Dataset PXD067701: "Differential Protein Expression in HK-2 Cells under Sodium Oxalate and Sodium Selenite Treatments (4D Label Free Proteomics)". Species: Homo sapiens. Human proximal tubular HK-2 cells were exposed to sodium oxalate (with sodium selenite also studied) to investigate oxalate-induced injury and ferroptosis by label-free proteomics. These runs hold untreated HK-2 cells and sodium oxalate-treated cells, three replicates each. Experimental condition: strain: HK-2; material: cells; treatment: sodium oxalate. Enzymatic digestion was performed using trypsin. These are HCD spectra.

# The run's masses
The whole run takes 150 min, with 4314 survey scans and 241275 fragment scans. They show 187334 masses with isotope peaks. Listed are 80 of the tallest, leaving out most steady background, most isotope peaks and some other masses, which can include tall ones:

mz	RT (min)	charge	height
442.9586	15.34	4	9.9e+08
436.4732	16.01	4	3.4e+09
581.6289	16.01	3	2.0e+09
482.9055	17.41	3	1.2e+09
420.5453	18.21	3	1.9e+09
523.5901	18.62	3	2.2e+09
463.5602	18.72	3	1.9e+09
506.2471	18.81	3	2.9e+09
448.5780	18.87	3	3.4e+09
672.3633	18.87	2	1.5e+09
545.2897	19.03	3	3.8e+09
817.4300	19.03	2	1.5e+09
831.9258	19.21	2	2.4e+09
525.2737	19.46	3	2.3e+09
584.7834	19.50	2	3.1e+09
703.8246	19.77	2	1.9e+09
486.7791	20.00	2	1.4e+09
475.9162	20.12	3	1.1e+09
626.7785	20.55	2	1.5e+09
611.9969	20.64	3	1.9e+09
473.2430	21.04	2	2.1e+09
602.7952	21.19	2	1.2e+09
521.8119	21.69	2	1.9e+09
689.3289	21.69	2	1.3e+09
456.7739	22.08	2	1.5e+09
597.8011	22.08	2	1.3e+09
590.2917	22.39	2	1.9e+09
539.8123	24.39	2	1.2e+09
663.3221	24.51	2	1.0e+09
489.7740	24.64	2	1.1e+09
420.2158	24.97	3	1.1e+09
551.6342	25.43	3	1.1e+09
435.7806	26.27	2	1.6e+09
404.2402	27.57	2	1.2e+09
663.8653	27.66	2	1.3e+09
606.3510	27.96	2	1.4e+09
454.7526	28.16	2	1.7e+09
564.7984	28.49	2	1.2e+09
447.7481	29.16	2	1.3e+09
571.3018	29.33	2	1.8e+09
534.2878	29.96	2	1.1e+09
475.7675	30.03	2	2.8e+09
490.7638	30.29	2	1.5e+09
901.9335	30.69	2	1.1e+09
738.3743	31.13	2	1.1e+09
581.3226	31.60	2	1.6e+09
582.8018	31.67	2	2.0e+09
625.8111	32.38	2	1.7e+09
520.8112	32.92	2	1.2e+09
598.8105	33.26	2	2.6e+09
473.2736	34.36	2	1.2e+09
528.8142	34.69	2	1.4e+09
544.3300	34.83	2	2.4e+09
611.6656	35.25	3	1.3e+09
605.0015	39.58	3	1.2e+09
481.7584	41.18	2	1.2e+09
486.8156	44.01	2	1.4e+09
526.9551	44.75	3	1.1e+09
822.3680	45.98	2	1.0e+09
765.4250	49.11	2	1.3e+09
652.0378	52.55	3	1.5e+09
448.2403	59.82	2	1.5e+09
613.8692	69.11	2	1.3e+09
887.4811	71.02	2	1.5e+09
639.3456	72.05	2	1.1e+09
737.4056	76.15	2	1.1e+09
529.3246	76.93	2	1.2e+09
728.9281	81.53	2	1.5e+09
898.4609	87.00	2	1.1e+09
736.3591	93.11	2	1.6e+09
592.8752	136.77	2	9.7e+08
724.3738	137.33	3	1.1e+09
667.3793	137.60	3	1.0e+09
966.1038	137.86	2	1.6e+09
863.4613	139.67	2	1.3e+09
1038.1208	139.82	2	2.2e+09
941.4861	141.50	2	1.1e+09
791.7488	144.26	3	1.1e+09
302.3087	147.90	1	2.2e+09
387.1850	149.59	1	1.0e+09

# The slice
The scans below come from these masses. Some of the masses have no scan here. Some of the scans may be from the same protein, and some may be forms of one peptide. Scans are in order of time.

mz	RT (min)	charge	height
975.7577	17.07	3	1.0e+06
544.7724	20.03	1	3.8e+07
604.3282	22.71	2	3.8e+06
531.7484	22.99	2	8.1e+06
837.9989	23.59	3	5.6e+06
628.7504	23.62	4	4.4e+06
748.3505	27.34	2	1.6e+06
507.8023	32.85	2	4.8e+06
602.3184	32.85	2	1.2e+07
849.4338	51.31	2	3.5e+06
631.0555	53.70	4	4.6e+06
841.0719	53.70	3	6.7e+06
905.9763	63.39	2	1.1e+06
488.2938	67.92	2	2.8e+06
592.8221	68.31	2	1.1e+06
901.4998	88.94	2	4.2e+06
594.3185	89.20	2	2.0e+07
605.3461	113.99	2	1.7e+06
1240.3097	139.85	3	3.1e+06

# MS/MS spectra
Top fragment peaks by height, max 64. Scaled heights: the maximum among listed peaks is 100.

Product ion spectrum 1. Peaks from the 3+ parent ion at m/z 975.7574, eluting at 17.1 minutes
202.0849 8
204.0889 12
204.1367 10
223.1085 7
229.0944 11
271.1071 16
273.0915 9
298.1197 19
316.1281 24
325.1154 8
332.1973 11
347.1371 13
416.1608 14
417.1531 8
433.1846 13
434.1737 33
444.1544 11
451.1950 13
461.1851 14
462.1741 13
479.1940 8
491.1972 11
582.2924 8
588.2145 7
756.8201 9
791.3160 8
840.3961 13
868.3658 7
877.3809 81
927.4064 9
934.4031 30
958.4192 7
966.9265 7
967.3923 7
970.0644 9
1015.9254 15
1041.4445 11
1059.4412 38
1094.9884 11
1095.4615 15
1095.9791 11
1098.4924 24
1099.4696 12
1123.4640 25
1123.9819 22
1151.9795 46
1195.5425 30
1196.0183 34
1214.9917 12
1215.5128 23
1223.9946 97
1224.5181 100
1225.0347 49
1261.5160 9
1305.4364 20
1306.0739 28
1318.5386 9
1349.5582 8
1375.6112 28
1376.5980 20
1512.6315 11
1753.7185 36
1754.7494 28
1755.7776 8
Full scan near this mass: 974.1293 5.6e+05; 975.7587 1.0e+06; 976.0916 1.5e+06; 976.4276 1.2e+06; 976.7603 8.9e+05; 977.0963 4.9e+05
Top candidate: GGNSYGSGGASYNPGSHGGYGGGSGGGSSYQGK
Est. probability: 0.99
Annotation: 1223.9946 = y28²⁺, 877.3809 = y20²⁺, 1151.9795 = y26²⁺, 1059.4412 = y23²⁺, 1753.7185 = y20, 934.4031 = y21²⁺, 1375.6112 = y16, 1123.4640 = y25²⁺, 1098.4924 = y13, 316.1281 = b4, 1215.5128 = y28-NH3²⁺, 298.1197 = b4-H2O, 1015.9254 = y22²⁺, 461.1851 = b5-H2O, 451.1950 = a5, 840.3961 = y9, 1214.9917 = y28-H2O²⁺, 1512.6315 = y17, 229.0944 = b3, 1041.4445 = y12, 332.1973 = y3, 1094.9884 = y24²⁺, 204.1367 = y2, 970.0644 = parent-NH3³⁺, 927.4064 = y10, 756.8201 = y17²⁺, 582.2924 = y5, 479.1940 = b5, 868.3658 = y20-H2O²⁺, 967.3923 = y11-NH3

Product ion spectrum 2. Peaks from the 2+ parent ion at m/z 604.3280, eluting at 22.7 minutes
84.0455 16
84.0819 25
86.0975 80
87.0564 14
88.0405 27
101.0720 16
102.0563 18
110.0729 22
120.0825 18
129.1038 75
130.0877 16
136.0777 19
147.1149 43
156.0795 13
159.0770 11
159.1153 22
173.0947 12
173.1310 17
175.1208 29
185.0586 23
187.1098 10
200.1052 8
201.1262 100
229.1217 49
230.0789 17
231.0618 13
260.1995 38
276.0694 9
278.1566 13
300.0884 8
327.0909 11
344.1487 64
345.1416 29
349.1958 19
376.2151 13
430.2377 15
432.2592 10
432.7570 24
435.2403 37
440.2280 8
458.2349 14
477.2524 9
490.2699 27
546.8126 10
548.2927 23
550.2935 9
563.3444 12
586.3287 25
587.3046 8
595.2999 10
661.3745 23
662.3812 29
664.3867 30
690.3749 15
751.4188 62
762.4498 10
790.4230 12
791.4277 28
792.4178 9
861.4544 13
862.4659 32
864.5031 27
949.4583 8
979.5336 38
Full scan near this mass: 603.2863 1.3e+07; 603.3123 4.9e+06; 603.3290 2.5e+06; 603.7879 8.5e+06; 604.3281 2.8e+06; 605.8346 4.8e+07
Top candidate: DLDLSTKPYR
Est. probability: 0.99
Annotation: 201.1262 = a2, 86.0975 = L/I immonium, 344.1487 = b3, 751.4188 = y6, 229.1217 = b2, 979.5336 = y8, 435.2403 = y3, 664.3867 = y5, 175.1208 = y1, 88.0405 = a1, 864.5031 = y7, 490.2699 = y8²⁺, 84.0819 = K-NH3 immonium, 432.7570 = y7²⁺, 136.0777 = Y immonium, 376.2151 = y6²⁺, 546.8126 = y9²⁺

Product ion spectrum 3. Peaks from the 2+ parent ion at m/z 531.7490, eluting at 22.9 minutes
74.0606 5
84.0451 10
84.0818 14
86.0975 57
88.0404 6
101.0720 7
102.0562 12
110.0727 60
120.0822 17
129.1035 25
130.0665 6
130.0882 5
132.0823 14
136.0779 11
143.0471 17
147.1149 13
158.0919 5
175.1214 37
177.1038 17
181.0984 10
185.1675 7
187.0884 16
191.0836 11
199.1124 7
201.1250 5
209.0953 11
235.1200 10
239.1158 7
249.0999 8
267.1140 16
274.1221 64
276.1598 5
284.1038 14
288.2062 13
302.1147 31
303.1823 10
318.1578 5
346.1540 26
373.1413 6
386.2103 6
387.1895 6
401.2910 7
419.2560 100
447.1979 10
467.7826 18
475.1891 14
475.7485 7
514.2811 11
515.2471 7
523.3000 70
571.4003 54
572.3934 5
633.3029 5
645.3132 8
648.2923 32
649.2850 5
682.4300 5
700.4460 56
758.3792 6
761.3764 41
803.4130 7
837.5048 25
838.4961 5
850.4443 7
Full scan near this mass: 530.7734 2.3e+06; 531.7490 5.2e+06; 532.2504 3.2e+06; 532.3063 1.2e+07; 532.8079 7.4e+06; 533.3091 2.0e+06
Top candidate: DWIDEQEK
Est. probability: 0.95
Annotation: 274.1221 = a2, 86.0975 = L/I immonium, 761.3764 = y6, 648.2923 = y5, 302.1147 = b2, 129.1035 = y1-H2O, 284.1038 = b2-H2O, 84.0818 = K-NH3 immonium, 147.1149 = y1, 102.0562 = E immonium, 84.0451 = E-H2O immonium, 101.0720 = Q immonium, 515.2471 = y4-H2O, 387.1895 = y3-NH3, 88.0404 = a1, 386.2103 = y3-H2O, 373.1413 = DEQ internal, 276.1598 = y2, 130.0882 = y1-NH3

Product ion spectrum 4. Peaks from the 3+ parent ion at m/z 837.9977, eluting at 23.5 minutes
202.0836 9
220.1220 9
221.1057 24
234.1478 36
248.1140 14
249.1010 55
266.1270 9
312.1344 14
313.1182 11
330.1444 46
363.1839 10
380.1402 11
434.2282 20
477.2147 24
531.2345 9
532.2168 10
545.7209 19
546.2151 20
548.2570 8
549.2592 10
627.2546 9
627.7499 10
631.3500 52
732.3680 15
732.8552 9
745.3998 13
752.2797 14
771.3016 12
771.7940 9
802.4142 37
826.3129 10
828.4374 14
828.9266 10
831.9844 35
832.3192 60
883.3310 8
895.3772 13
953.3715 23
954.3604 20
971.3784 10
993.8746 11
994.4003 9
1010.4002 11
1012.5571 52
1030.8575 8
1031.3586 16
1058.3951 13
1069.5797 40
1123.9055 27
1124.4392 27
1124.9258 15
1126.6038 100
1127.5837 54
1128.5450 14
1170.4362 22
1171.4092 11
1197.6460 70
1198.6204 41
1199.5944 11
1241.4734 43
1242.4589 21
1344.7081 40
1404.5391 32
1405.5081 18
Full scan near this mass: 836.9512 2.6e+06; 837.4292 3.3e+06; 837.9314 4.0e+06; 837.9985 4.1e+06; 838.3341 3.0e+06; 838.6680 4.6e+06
Top candidate: QHMENEMAHYAC(cam)DC(cam)WDAESK
Est. probability: 0.99
Annotation: 832.3192 = parent-NH3³⁺, 249.1010 = b2-NH3, 1241.4734 = y10, 234.1478 = y2, 831.9844 = parent-H2O³⁺, 1404.5391 = y11, 953.3715 = b8-H2O, 1170.4362 = y9, 434.2282 = y4, 546.2151 = b9-NH3²⁺, 954.3604 = b8-NH3, 545.7209 = b9-H2O²⁺, 1031.3586 = b16-NH3²⁺, 752.2797 = b6-NH3, 248.1140 = b2-H2O, 1058.3951 = y17²⁺, 895.3772 = y7, 771.3016 = y12²⁺, 1010.4002 = y8, 380.1402 = b3-NH3, 993.8746 = y16²⁺, 627.7499 = b10-NH3²⁺, 549.2592 = y5, 971.3784 = b8, 363.1839 = y3, 627.2546 = b10-H2O²⁺, 266.1270 = b2, 1030.8575 = b16-H2O²⁺, 883.3310 = b7-NH3

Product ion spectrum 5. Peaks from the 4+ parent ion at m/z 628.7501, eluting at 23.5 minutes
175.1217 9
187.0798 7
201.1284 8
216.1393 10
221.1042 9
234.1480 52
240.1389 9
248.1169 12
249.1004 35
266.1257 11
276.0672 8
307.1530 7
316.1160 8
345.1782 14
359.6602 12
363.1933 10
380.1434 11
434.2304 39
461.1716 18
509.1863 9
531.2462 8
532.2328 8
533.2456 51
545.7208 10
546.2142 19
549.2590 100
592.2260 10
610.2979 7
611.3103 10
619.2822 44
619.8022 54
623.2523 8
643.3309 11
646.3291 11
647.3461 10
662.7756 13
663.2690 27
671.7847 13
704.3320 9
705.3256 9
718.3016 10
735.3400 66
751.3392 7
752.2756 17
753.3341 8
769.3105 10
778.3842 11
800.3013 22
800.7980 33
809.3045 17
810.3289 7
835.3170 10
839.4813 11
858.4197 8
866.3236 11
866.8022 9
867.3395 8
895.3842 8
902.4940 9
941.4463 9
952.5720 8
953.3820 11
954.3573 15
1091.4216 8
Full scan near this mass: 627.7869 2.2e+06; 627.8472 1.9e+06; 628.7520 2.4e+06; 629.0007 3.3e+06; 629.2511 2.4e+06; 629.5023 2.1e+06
The same neutral mass as scan 4, in a different charge state and at about the same time. The peaks in common include that scan's b2, y2, y3, y4 and y5.
Top candidate: QHMENEMAHYAC(cam)DC(cam)WDAESK
Est. probability: 0.90
Annotation: 549.2590 = y5, 735.3400 = y6, 234.1480 = y2, 434.2304 = y4, 249.1004 = b2-NH3, 800.7980 = b13-NH3²⁺, 663.2690 = b11-NH3²⁺, 800.3013 = b13-H2O²⁺, 546.2142 = b9-NH3²⁺, 752.2756 = b6-NH3, 809.3045 = b13²⁺, 954.3573 = b8-NH3, 345.1782 = y3-H2O, 671.7847 = b11²⁺, 662.7756 = b11-H2O²⁺, 359.6602 = y6-NH3²⁺, 248.1169 = b2-H2O, 266.1257 = b2, 953.3820 = b8-H2O, 380.1434 = b3-NH3, 545.7208 = b9-H2O²⁺, 216.1393 = y2-H2O, 769.3105 = b6, 363.1933 = y3, 509.1863 = b4-NH3, 1091.4216 = b9-NH3, 276.0672 = C(cam)D internal, 531.2462 = y5-H2O, 316.1160 = DAE internal, 532.2328 = y5-NH3

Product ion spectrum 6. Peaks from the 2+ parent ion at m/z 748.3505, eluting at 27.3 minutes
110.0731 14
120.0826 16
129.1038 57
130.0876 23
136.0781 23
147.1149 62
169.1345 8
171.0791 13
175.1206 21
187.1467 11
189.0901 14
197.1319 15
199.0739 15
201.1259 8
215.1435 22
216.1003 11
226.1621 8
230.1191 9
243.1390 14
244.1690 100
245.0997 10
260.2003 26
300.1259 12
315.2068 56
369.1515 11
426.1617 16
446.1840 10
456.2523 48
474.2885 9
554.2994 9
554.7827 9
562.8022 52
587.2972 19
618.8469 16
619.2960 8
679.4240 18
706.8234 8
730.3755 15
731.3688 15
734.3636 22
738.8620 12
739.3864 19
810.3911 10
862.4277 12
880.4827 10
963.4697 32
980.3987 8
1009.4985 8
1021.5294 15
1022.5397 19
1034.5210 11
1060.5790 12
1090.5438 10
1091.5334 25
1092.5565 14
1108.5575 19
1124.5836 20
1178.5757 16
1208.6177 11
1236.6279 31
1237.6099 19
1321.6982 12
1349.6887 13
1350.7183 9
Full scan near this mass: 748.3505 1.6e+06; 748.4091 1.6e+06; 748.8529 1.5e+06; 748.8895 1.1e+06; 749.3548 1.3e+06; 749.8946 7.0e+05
Top candidate: ESTSGATQFMPDPK
Est. probability: 0.99
Annotation: 244.1690 = y2, 147.1149 = y1, 129.1038 = y1-H2O, 456.2523 = y4, 963.4697 = y8, 1091.5334 = y10, 130.0876 = y1-NH3, 734.3636 = y6, 587.2972 = y5, 1178.5757 = y11, 120.0826 = F immonium, 199.0739 = b2-H2O, 189.0901 = a2, 862.4277 = y7, 300.1259 = b3-H2O, 1034.5210 = y9, 216.1003 = SGA internal, 230.1191 = GAT internal

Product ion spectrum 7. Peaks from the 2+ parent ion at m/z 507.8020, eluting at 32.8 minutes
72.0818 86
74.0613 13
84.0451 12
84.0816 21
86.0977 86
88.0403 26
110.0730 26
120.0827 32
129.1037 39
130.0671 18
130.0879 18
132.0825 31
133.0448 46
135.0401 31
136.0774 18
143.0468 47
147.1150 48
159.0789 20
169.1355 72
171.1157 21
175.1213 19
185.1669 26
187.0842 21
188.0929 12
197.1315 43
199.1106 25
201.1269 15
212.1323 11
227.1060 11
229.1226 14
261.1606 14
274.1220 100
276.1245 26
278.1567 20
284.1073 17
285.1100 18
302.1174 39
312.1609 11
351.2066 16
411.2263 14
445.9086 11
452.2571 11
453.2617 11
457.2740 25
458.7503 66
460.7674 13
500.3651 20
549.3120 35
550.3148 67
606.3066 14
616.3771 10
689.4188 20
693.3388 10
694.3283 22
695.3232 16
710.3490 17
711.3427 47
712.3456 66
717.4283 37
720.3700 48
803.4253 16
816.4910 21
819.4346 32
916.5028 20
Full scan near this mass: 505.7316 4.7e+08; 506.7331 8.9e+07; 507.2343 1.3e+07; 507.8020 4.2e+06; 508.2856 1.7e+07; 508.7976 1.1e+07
Top candidate: TPVTLELGGK
Est. probability: 0.90
Annotation: 86.0977 = L/I immonium, 72.0818 = V immonium, 147.1150 = y1, 129.1037 = y1-H2O, 717.4283 = y7, 199.1106 = b2, 457.2740 = y9²⁺, 171.1157 = a2, 84.0816 = K-NH3 immonium, 816.4910 = y8, 130.0879 = y1-NH3, 261.1606 = y3, 74.0613 = a1, 84.0451 = E-H2O immonium, 616.3771 = y6

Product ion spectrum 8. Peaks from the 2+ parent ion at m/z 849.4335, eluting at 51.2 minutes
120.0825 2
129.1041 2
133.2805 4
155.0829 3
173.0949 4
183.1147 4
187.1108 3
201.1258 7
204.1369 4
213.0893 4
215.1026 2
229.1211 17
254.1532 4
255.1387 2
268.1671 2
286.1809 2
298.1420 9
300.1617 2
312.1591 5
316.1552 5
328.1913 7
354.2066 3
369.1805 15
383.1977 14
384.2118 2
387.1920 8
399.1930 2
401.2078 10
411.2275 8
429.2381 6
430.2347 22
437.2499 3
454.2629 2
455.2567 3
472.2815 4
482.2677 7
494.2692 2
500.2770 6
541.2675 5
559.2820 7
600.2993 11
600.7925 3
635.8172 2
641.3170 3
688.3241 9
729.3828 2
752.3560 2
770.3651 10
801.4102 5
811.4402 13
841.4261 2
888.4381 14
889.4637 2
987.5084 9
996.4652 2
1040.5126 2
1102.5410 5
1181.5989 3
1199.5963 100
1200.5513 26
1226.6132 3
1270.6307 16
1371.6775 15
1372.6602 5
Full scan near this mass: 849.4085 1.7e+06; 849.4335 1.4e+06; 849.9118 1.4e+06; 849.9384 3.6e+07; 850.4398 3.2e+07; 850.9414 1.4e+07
Top candidate: AGETLSVNDPPDVLDR
Est. probability: 0.35
Close rivals: another sequence or form (prob. 0.65)
Annotation: 811.4402 = y7, 600.2993 = y5-NH3, 559.2820 = b6, 541.2675 = b6-H2O, 1226.6132 = y11, 1040.5126 = y9

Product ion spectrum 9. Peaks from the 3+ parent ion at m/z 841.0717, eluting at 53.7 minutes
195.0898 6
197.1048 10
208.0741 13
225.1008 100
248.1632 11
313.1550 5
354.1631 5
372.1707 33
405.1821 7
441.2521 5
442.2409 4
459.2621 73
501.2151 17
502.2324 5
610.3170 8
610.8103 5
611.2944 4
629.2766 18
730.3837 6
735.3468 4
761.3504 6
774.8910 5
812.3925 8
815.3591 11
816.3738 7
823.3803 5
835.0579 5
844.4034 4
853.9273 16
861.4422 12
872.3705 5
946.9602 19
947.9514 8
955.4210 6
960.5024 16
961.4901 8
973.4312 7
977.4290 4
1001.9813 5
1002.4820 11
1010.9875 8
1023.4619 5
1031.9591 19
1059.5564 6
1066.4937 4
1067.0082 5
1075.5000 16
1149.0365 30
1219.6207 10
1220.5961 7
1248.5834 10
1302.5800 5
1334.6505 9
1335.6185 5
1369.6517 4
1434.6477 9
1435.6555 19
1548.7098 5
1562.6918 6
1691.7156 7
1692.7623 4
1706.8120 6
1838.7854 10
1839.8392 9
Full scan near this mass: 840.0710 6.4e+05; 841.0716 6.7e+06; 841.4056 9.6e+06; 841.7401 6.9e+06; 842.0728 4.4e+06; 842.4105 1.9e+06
Top candidate: SHFEQWGTLTDC(cam)VVMRDPNTK
Est. probability: 0.99
Annotation: 225.1008 = b2, 459.2621 = y4, 372.1707 = b3, 1149.0365 = y19²⁺, 946.9602 = y16²⁺, 1435.6555 = y12, 1031.9591 = b17²⁺, 629.2766 = b5, 501.2151 = b4, 853.9273 = y15²⁺, 1075.5000 = y18²⁺, 960.5024 = y8, 861.4422 = y7, 248.1632 = y2, 815.3591 = b6, 1002.4820 = y17-NH3²⁺, 1219.6207 = y10, 197.1048 = a2, 1334.6505 = y11, 1010.9875 = y17²⁺, 610.3170 = y10²⁺, 405.1821 = FEQ internal, 973.4312 = b8, 1059.5564 = y9, 730.3837 = y6, 1706.8120 = y15, 955.4210 = b8-H2O, 774.8910 = y13²⁺, 1023.4619 = b17-NH3²⁺, 354.1631 = b3-H2O, 441.2521 = y4-H2O, 872.3705 = b7, 1302.5800 = b11, 313.1550 = PNT internal, 1067.0082 = y18-NH3²⁺, 835.0579 = parent-H2O³⁺, 1001.9813 = y17-H2O²⁺, 442.2409 = y4-NH3, 844.4034 = y7-NH3, 1066.4937 = y18-H2O²⁺

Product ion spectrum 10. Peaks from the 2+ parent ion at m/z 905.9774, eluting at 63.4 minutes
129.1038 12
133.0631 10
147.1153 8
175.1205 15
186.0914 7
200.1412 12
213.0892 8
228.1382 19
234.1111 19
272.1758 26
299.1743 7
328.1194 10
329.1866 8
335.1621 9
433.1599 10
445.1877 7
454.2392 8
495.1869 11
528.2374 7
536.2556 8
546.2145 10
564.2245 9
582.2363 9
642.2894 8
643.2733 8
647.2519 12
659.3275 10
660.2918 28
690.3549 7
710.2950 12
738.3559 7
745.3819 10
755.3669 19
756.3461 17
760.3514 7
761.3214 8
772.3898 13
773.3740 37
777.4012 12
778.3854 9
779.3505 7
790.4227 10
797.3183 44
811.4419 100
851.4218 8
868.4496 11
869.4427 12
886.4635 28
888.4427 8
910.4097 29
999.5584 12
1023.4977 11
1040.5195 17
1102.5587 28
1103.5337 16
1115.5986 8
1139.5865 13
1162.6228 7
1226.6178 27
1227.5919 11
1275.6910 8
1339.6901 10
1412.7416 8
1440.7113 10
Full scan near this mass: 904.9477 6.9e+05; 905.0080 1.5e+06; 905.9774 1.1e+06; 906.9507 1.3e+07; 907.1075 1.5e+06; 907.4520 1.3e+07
Top candidate: LAGETLSVNDPPDVLDR
Est. probability: 0.90
Annotation: 811.4419 = y7, 1226.6178 = y11, 1040.5195 = y9, 175.1205 = y1, 1139.5865 = y10, 1023.4977 = y9-NH3, 868.4496 = b9-NH3, 1339.6901 = y12, 454.2392 = b5-H2O

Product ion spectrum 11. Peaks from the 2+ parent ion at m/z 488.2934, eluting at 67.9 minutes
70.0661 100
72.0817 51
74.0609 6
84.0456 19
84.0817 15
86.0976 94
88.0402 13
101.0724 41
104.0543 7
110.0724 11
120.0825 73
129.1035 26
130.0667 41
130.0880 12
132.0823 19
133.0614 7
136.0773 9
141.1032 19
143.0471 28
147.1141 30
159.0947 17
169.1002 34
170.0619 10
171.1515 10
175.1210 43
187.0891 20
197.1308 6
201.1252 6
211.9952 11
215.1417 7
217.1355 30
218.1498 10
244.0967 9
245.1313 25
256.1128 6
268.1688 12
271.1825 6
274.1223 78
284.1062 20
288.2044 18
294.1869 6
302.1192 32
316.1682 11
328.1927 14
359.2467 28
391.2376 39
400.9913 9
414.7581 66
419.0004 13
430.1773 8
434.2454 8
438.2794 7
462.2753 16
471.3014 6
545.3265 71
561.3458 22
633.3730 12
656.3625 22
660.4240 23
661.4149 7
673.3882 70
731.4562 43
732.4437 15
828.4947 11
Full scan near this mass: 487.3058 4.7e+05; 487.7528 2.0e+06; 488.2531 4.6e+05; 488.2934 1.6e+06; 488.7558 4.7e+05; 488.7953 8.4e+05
Top candidate: FPAVVAPFK
Est. probability: 0.99
Annotation: 70.0661 = P immonium, 120.0825 = F immonium, 414.7581 = y8²⁺, 72.0817 = V immonium, 731.4562 = y7, 391.2376 = y3, 217.1355 = a2, 147.1141 = y1, 129.1035 = y1-H2O, 245.1313 = b2, 561.3458 = y5, 462.2753 = y4, 84.0817 = K-NH3 immonium, 268.1688 = PAV internal, 130.0880 = y1-NH3, 316.1682 = b3, 294.1869 = y2

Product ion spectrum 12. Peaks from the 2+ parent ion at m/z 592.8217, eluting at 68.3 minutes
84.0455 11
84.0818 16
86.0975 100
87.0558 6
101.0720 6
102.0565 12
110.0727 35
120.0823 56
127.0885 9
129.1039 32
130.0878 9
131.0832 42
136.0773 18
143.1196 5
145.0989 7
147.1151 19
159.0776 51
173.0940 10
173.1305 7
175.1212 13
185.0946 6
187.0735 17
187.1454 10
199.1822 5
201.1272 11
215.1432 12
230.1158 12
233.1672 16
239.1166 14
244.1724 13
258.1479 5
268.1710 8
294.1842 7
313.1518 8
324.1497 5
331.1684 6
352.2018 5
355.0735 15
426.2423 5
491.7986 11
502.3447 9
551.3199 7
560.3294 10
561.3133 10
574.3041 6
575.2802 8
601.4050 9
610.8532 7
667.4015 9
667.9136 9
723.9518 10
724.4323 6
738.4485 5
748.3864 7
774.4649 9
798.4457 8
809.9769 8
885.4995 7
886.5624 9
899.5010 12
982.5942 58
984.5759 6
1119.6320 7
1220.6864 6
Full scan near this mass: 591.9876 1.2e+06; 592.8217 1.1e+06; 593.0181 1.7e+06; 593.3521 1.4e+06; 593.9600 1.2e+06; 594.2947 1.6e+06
Top candidate: GEVTYVELFK
Est. probability: 0.75
Close rivals: another sequence or form (prob. 0.25)
Annotation: 86.0975 = L/I immonium, 120.0823 = F immonium, 159.0776 = a2, 129.1039 = y1-H2O, 147.1151 = y1, 136.0773 = Y immonium, 187.0735 = b2, 84.0818 = K-NH3 immonium, 899.5010 = y7, 102.0565 = E immonium, 84.0455 = E-H2O immonium, 130.0878 = y1-NH3, 798.4457 = y6, 294.1842 = y2, 258.1479 = a3

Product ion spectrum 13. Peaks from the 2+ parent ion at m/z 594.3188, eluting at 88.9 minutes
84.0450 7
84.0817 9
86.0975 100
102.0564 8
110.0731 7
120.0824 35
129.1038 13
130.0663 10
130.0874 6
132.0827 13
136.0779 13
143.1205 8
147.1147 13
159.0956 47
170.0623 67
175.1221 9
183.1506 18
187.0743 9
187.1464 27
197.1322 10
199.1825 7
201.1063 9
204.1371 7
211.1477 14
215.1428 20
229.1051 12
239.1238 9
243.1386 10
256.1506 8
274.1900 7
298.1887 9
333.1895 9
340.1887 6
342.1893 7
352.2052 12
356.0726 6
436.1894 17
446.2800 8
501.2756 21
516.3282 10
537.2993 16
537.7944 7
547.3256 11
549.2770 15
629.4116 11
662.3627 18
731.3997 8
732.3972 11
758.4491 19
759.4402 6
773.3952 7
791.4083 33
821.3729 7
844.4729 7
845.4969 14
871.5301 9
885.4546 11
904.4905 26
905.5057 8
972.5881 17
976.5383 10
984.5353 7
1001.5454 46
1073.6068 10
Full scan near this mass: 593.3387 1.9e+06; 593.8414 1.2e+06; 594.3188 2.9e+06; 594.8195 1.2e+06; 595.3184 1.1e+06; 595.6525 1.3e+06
Top candidate: WPLELLC(cam)EK
Est. probability: 0.90
Close rivals: WPLELIC(cam)EK (prob. 0.10)
Mass alone cannot separate the I and L versions.
Annotation for the leading candidate: 86.0975 = L/I immonium, 159.0956 = W immonium, 1001.5454 = y8, 791.4083 = y6, 904.4905 = y7, 501.2756 = y8²⁺, 662.3627 = y5, 436.1894 = y3, 549.2770 = y4, 129.1038 = y1-H2O, 147.1147 = y1, 84.0817 = K-NH3 immonium, 256.1506 = a2, 102.0564 = E immonium, 773.3952 = y6-H2O, 84.0450 = E-H2O immonium, 340.1887 = PLE internal, 130.0874 = y1-NH3

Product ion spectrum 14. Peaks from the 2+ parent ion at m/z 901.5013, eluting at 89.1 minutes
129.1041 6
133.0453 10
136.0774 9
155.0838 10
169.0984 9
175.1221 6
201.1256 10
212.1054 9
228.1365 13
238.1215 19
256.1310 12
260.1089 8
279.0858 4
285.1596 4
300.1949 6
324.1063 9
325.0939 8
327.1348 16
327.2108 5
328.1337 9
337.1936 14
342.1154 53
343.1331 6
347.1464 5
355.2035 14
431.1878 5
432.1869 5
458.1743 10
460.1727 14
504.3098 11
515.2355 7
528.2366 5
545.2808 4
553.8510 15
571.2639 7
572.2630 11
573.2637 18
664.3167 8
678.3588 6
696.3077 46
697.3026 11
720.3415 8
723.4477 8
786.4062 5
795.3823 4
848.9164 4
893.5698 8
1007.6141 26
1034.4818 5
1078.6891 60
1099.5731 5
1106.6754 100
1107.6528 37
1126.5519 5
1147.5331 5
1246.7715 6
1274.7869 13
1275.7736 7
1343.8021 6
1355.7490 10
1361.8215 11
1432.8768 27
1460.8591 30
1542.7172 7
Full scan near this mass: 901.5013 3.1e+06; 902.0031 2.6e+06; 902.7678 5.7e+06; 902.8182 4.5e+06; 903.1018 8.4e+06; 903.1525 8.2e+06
Top candidate: RPLVASVGLNVPASVC(cam)Y
Est. probability: 0.85
Close rivals: another sequence or form (prob. 0.15)
Annotation: 1106.6754 = b11, 1078.6891 = a11, 342.1154 = y2, 696.3077 = y6, 1460.8591 = b15, 1432.8768 = a15, 1007.6141 = b10, 238.1215 = PAS-H2O internal, 553.8510 = b11²⁺, 355.2035 = VPAS internal, 1274.7869 = b13, 256.1310 = PAS internal, 504.3098 = b10²⁺, 1361.8215 = b14, 133.0453 = C(cam) immonium, 324.1063 = y2-H2O, 136.0774 = Y immonium, 893.5698 = b9, 723.4477 = b7, 515.2355 = PASVC(cam) internal, 1343.8021 = b14-H2O, 1246.7715 = a13, 795.3823 = y7, 285.1596 = GLN internal

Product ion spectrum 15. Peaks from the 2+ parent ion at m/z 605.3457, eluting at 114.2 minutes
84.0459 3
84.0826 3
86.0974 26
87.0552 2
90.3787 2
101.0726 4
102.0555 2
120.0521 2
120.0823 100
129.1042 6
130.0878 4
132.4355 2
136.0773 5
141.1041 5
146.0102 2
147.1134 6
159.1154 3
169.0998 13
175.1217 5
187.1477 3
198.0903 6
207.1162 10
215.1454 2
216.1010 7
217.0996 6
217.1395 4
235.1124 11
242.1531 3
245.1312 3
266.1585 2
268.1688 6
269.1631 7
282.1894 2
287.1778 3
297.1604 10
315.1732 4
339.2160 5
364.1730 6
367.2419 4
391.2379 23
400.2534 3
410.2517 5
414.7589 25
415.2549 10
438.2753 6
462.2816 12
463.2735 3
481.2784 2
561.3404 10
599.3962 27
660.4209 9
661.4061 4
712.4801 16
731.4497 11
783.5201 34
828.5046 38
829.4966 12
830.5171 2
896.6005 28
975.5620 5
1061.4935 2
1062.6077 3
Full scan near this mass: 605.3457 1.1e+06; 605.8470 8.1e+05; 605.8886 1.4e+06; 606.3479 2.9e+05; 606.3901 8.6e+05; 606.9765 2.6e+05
Compared with scan 11, the neutral mass is about 234.10 Da heavier. Recurring here: that scan's y1, y3, y4, y5, y7 and y8²⁺.
Top candidate: FSFPAVVAPFK
Est. probability: 0.99
Annotation: 120.0823 = F immonium, 828.5046 = y8, 414.7589 = y8²⁺, 391.2379 = y3, 169.0998 = PA internal, 462.2816 = y4, 235.1124 = b2, 731.4497 = y7, 561.3404 = y5, 207.1162 = a2, 660.4209 = y6, 268.1688 = PAV internal, 217.0996 = b2-H2O, 147.1134 = y1, 438.2753 = PAVVA internal, 364.1730 = b3-H2O, 129.1042 = y1-H2O, 141.1041 = PA-CO internal, 975.5620 = y9, 130.0878 = y1-NH3, 245.1312 = FP internal, 84.0826 = K-NH3 immonium, 1062.6077 = y10

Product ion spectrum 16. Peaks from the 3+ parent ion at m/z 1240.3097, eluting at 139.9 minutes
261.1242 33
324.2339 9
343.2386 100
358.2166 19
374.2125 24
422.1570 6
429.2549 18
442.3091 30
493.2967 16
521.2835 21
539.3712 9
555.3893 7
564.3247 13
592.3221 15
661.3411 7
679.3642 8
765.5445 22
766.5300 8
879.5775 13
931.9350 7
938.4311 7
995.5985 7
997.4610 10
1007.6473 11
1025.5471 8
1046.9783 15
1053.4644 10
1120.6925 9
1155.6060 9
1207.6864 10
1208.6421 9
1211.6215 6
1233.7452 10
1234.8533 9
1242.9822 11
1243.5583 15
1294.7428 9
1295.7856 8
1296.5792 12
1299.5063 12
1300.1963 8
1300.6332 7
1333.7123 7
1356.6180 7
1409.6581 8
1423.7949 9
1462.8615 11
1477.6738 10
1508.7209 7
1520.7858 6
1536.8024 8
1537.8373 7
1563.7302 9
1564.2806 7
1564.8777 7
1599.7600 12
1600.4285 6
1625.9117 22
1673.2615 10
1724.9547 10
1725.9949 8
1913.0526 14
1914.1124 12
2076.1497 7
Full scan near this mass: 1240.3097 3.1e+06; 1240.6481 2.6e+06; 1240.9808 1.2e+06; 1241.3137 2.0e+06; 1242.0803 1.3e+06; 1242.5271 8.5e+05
Top candidate: YPLFASGSDDGSVIVC(cam)HGMVYN(deam)DLLQNPLLVPVK
Est. probability: 0.45
Close rivals: another sequence or form (prob. 0.55)
Annotation: 343.2386 = y3, 261.1242 = b2, 442.3091 = y4, 374.2125 = b3, 521.2835 = b4, 358.2166 = PLF internal, 429.2549 = PLFA internal, 592.3221 = b5, 1243.5583 = b23²⁺, 1046.9783 = b20²⁺, 879.5775 = y8, 564.3247 = a5, 1296.5792 = b13, 1007.6473 = y9, 1053.4644 = b10, 997.4610 = b19²⁺, 1477.6738 = b27²⁺, 1120.6925 = y10, 1155.6060 = y20²⁺, 1725.9949 = y15, 1409.6581 = b14, 555.3893 = y5, 661.3411 = b6-H2O, 1564.2806 = y29²⁺, 1356.6180 = b25²⁺, 931.9350 = b18²⁺, 938.4311 = b9, 1333.7123 = y24²⁺, 1508.7209 = b15, 1520.7858 = y28²⁺

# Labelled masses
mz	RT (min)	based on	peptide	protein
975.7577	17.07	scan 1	GGNSYGSGGASYNPGSHGGYGGGSGGGSSYQGK	ILF3
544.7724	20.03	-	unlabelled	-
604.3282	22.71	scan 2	DLDLSTKPYR	BOP1
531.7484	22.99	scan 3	DWIDEQEK	ILF3
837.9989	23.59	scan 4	QHMENEMAHYAC(cam)DC(cam)WDAESK	GARS1
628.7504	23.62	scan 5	QHMENEMAHYAC(cam)DC(cam)WDAESK	GARS1
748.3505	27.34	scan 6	ESTSGATQFMPDPK	APOOL
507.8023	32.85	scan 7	TPVTLELGGK	ALDH3A2 (or a close relative)
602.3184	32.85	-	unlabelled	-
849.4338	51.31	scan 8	AGETLSVNDPPDVLDR (only a guess)	ILF3, if the peptide is right
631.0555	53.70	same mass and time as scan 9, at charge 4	SHFEQWGTLTDC(cam)VVMRDPNTK	HNRNPA1 (or a close relative)
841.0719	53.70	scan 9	SHFEQWGTLTDC(cam)VVMRDPNTK	HNRNPA1 (or a close relative)
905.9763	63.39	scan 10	LAGETLSVNDPPDVLDR	ILF3
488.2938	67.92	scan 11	FPAVVAPFK	GARS1
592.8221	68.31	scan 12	GEVTYVELFK (uncertain)	MYEF2, if the peptide is right
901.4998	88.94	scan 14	RPLVASVGLNVPASVC(cam)Y	UQCRFS1 (or a close relative)
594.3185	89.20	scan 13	WPLELLC(cam)EK	ILF3 (or a close relative)
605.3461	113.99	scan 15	FSFPAVVAPFK	GARS1
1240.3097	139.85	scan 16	YPLFASGSDDGSVIVC(cam)HGMVYN(deam)DLLQNPLLVPVK (only a guess)	BOP1, if the peptide is right

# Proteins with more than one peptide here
- Scans 1, 3, 10 and 13: 4 peptides of Interleukin enhancer-binding factor 3 (ILF3, Q12906). These scans cover residues 47-54, 184-200, 249-257 and 817-849 of its 894 residues. 1 of the peptides could also come from a close relative. Scan 8 may belong here too.
- Scans 4, 5, 11 and 15: 3 peptides of Glycine--tRNA ligase (GARS1, P41250). These scans cover residues 431-450 and 605-615 of its 739 residues.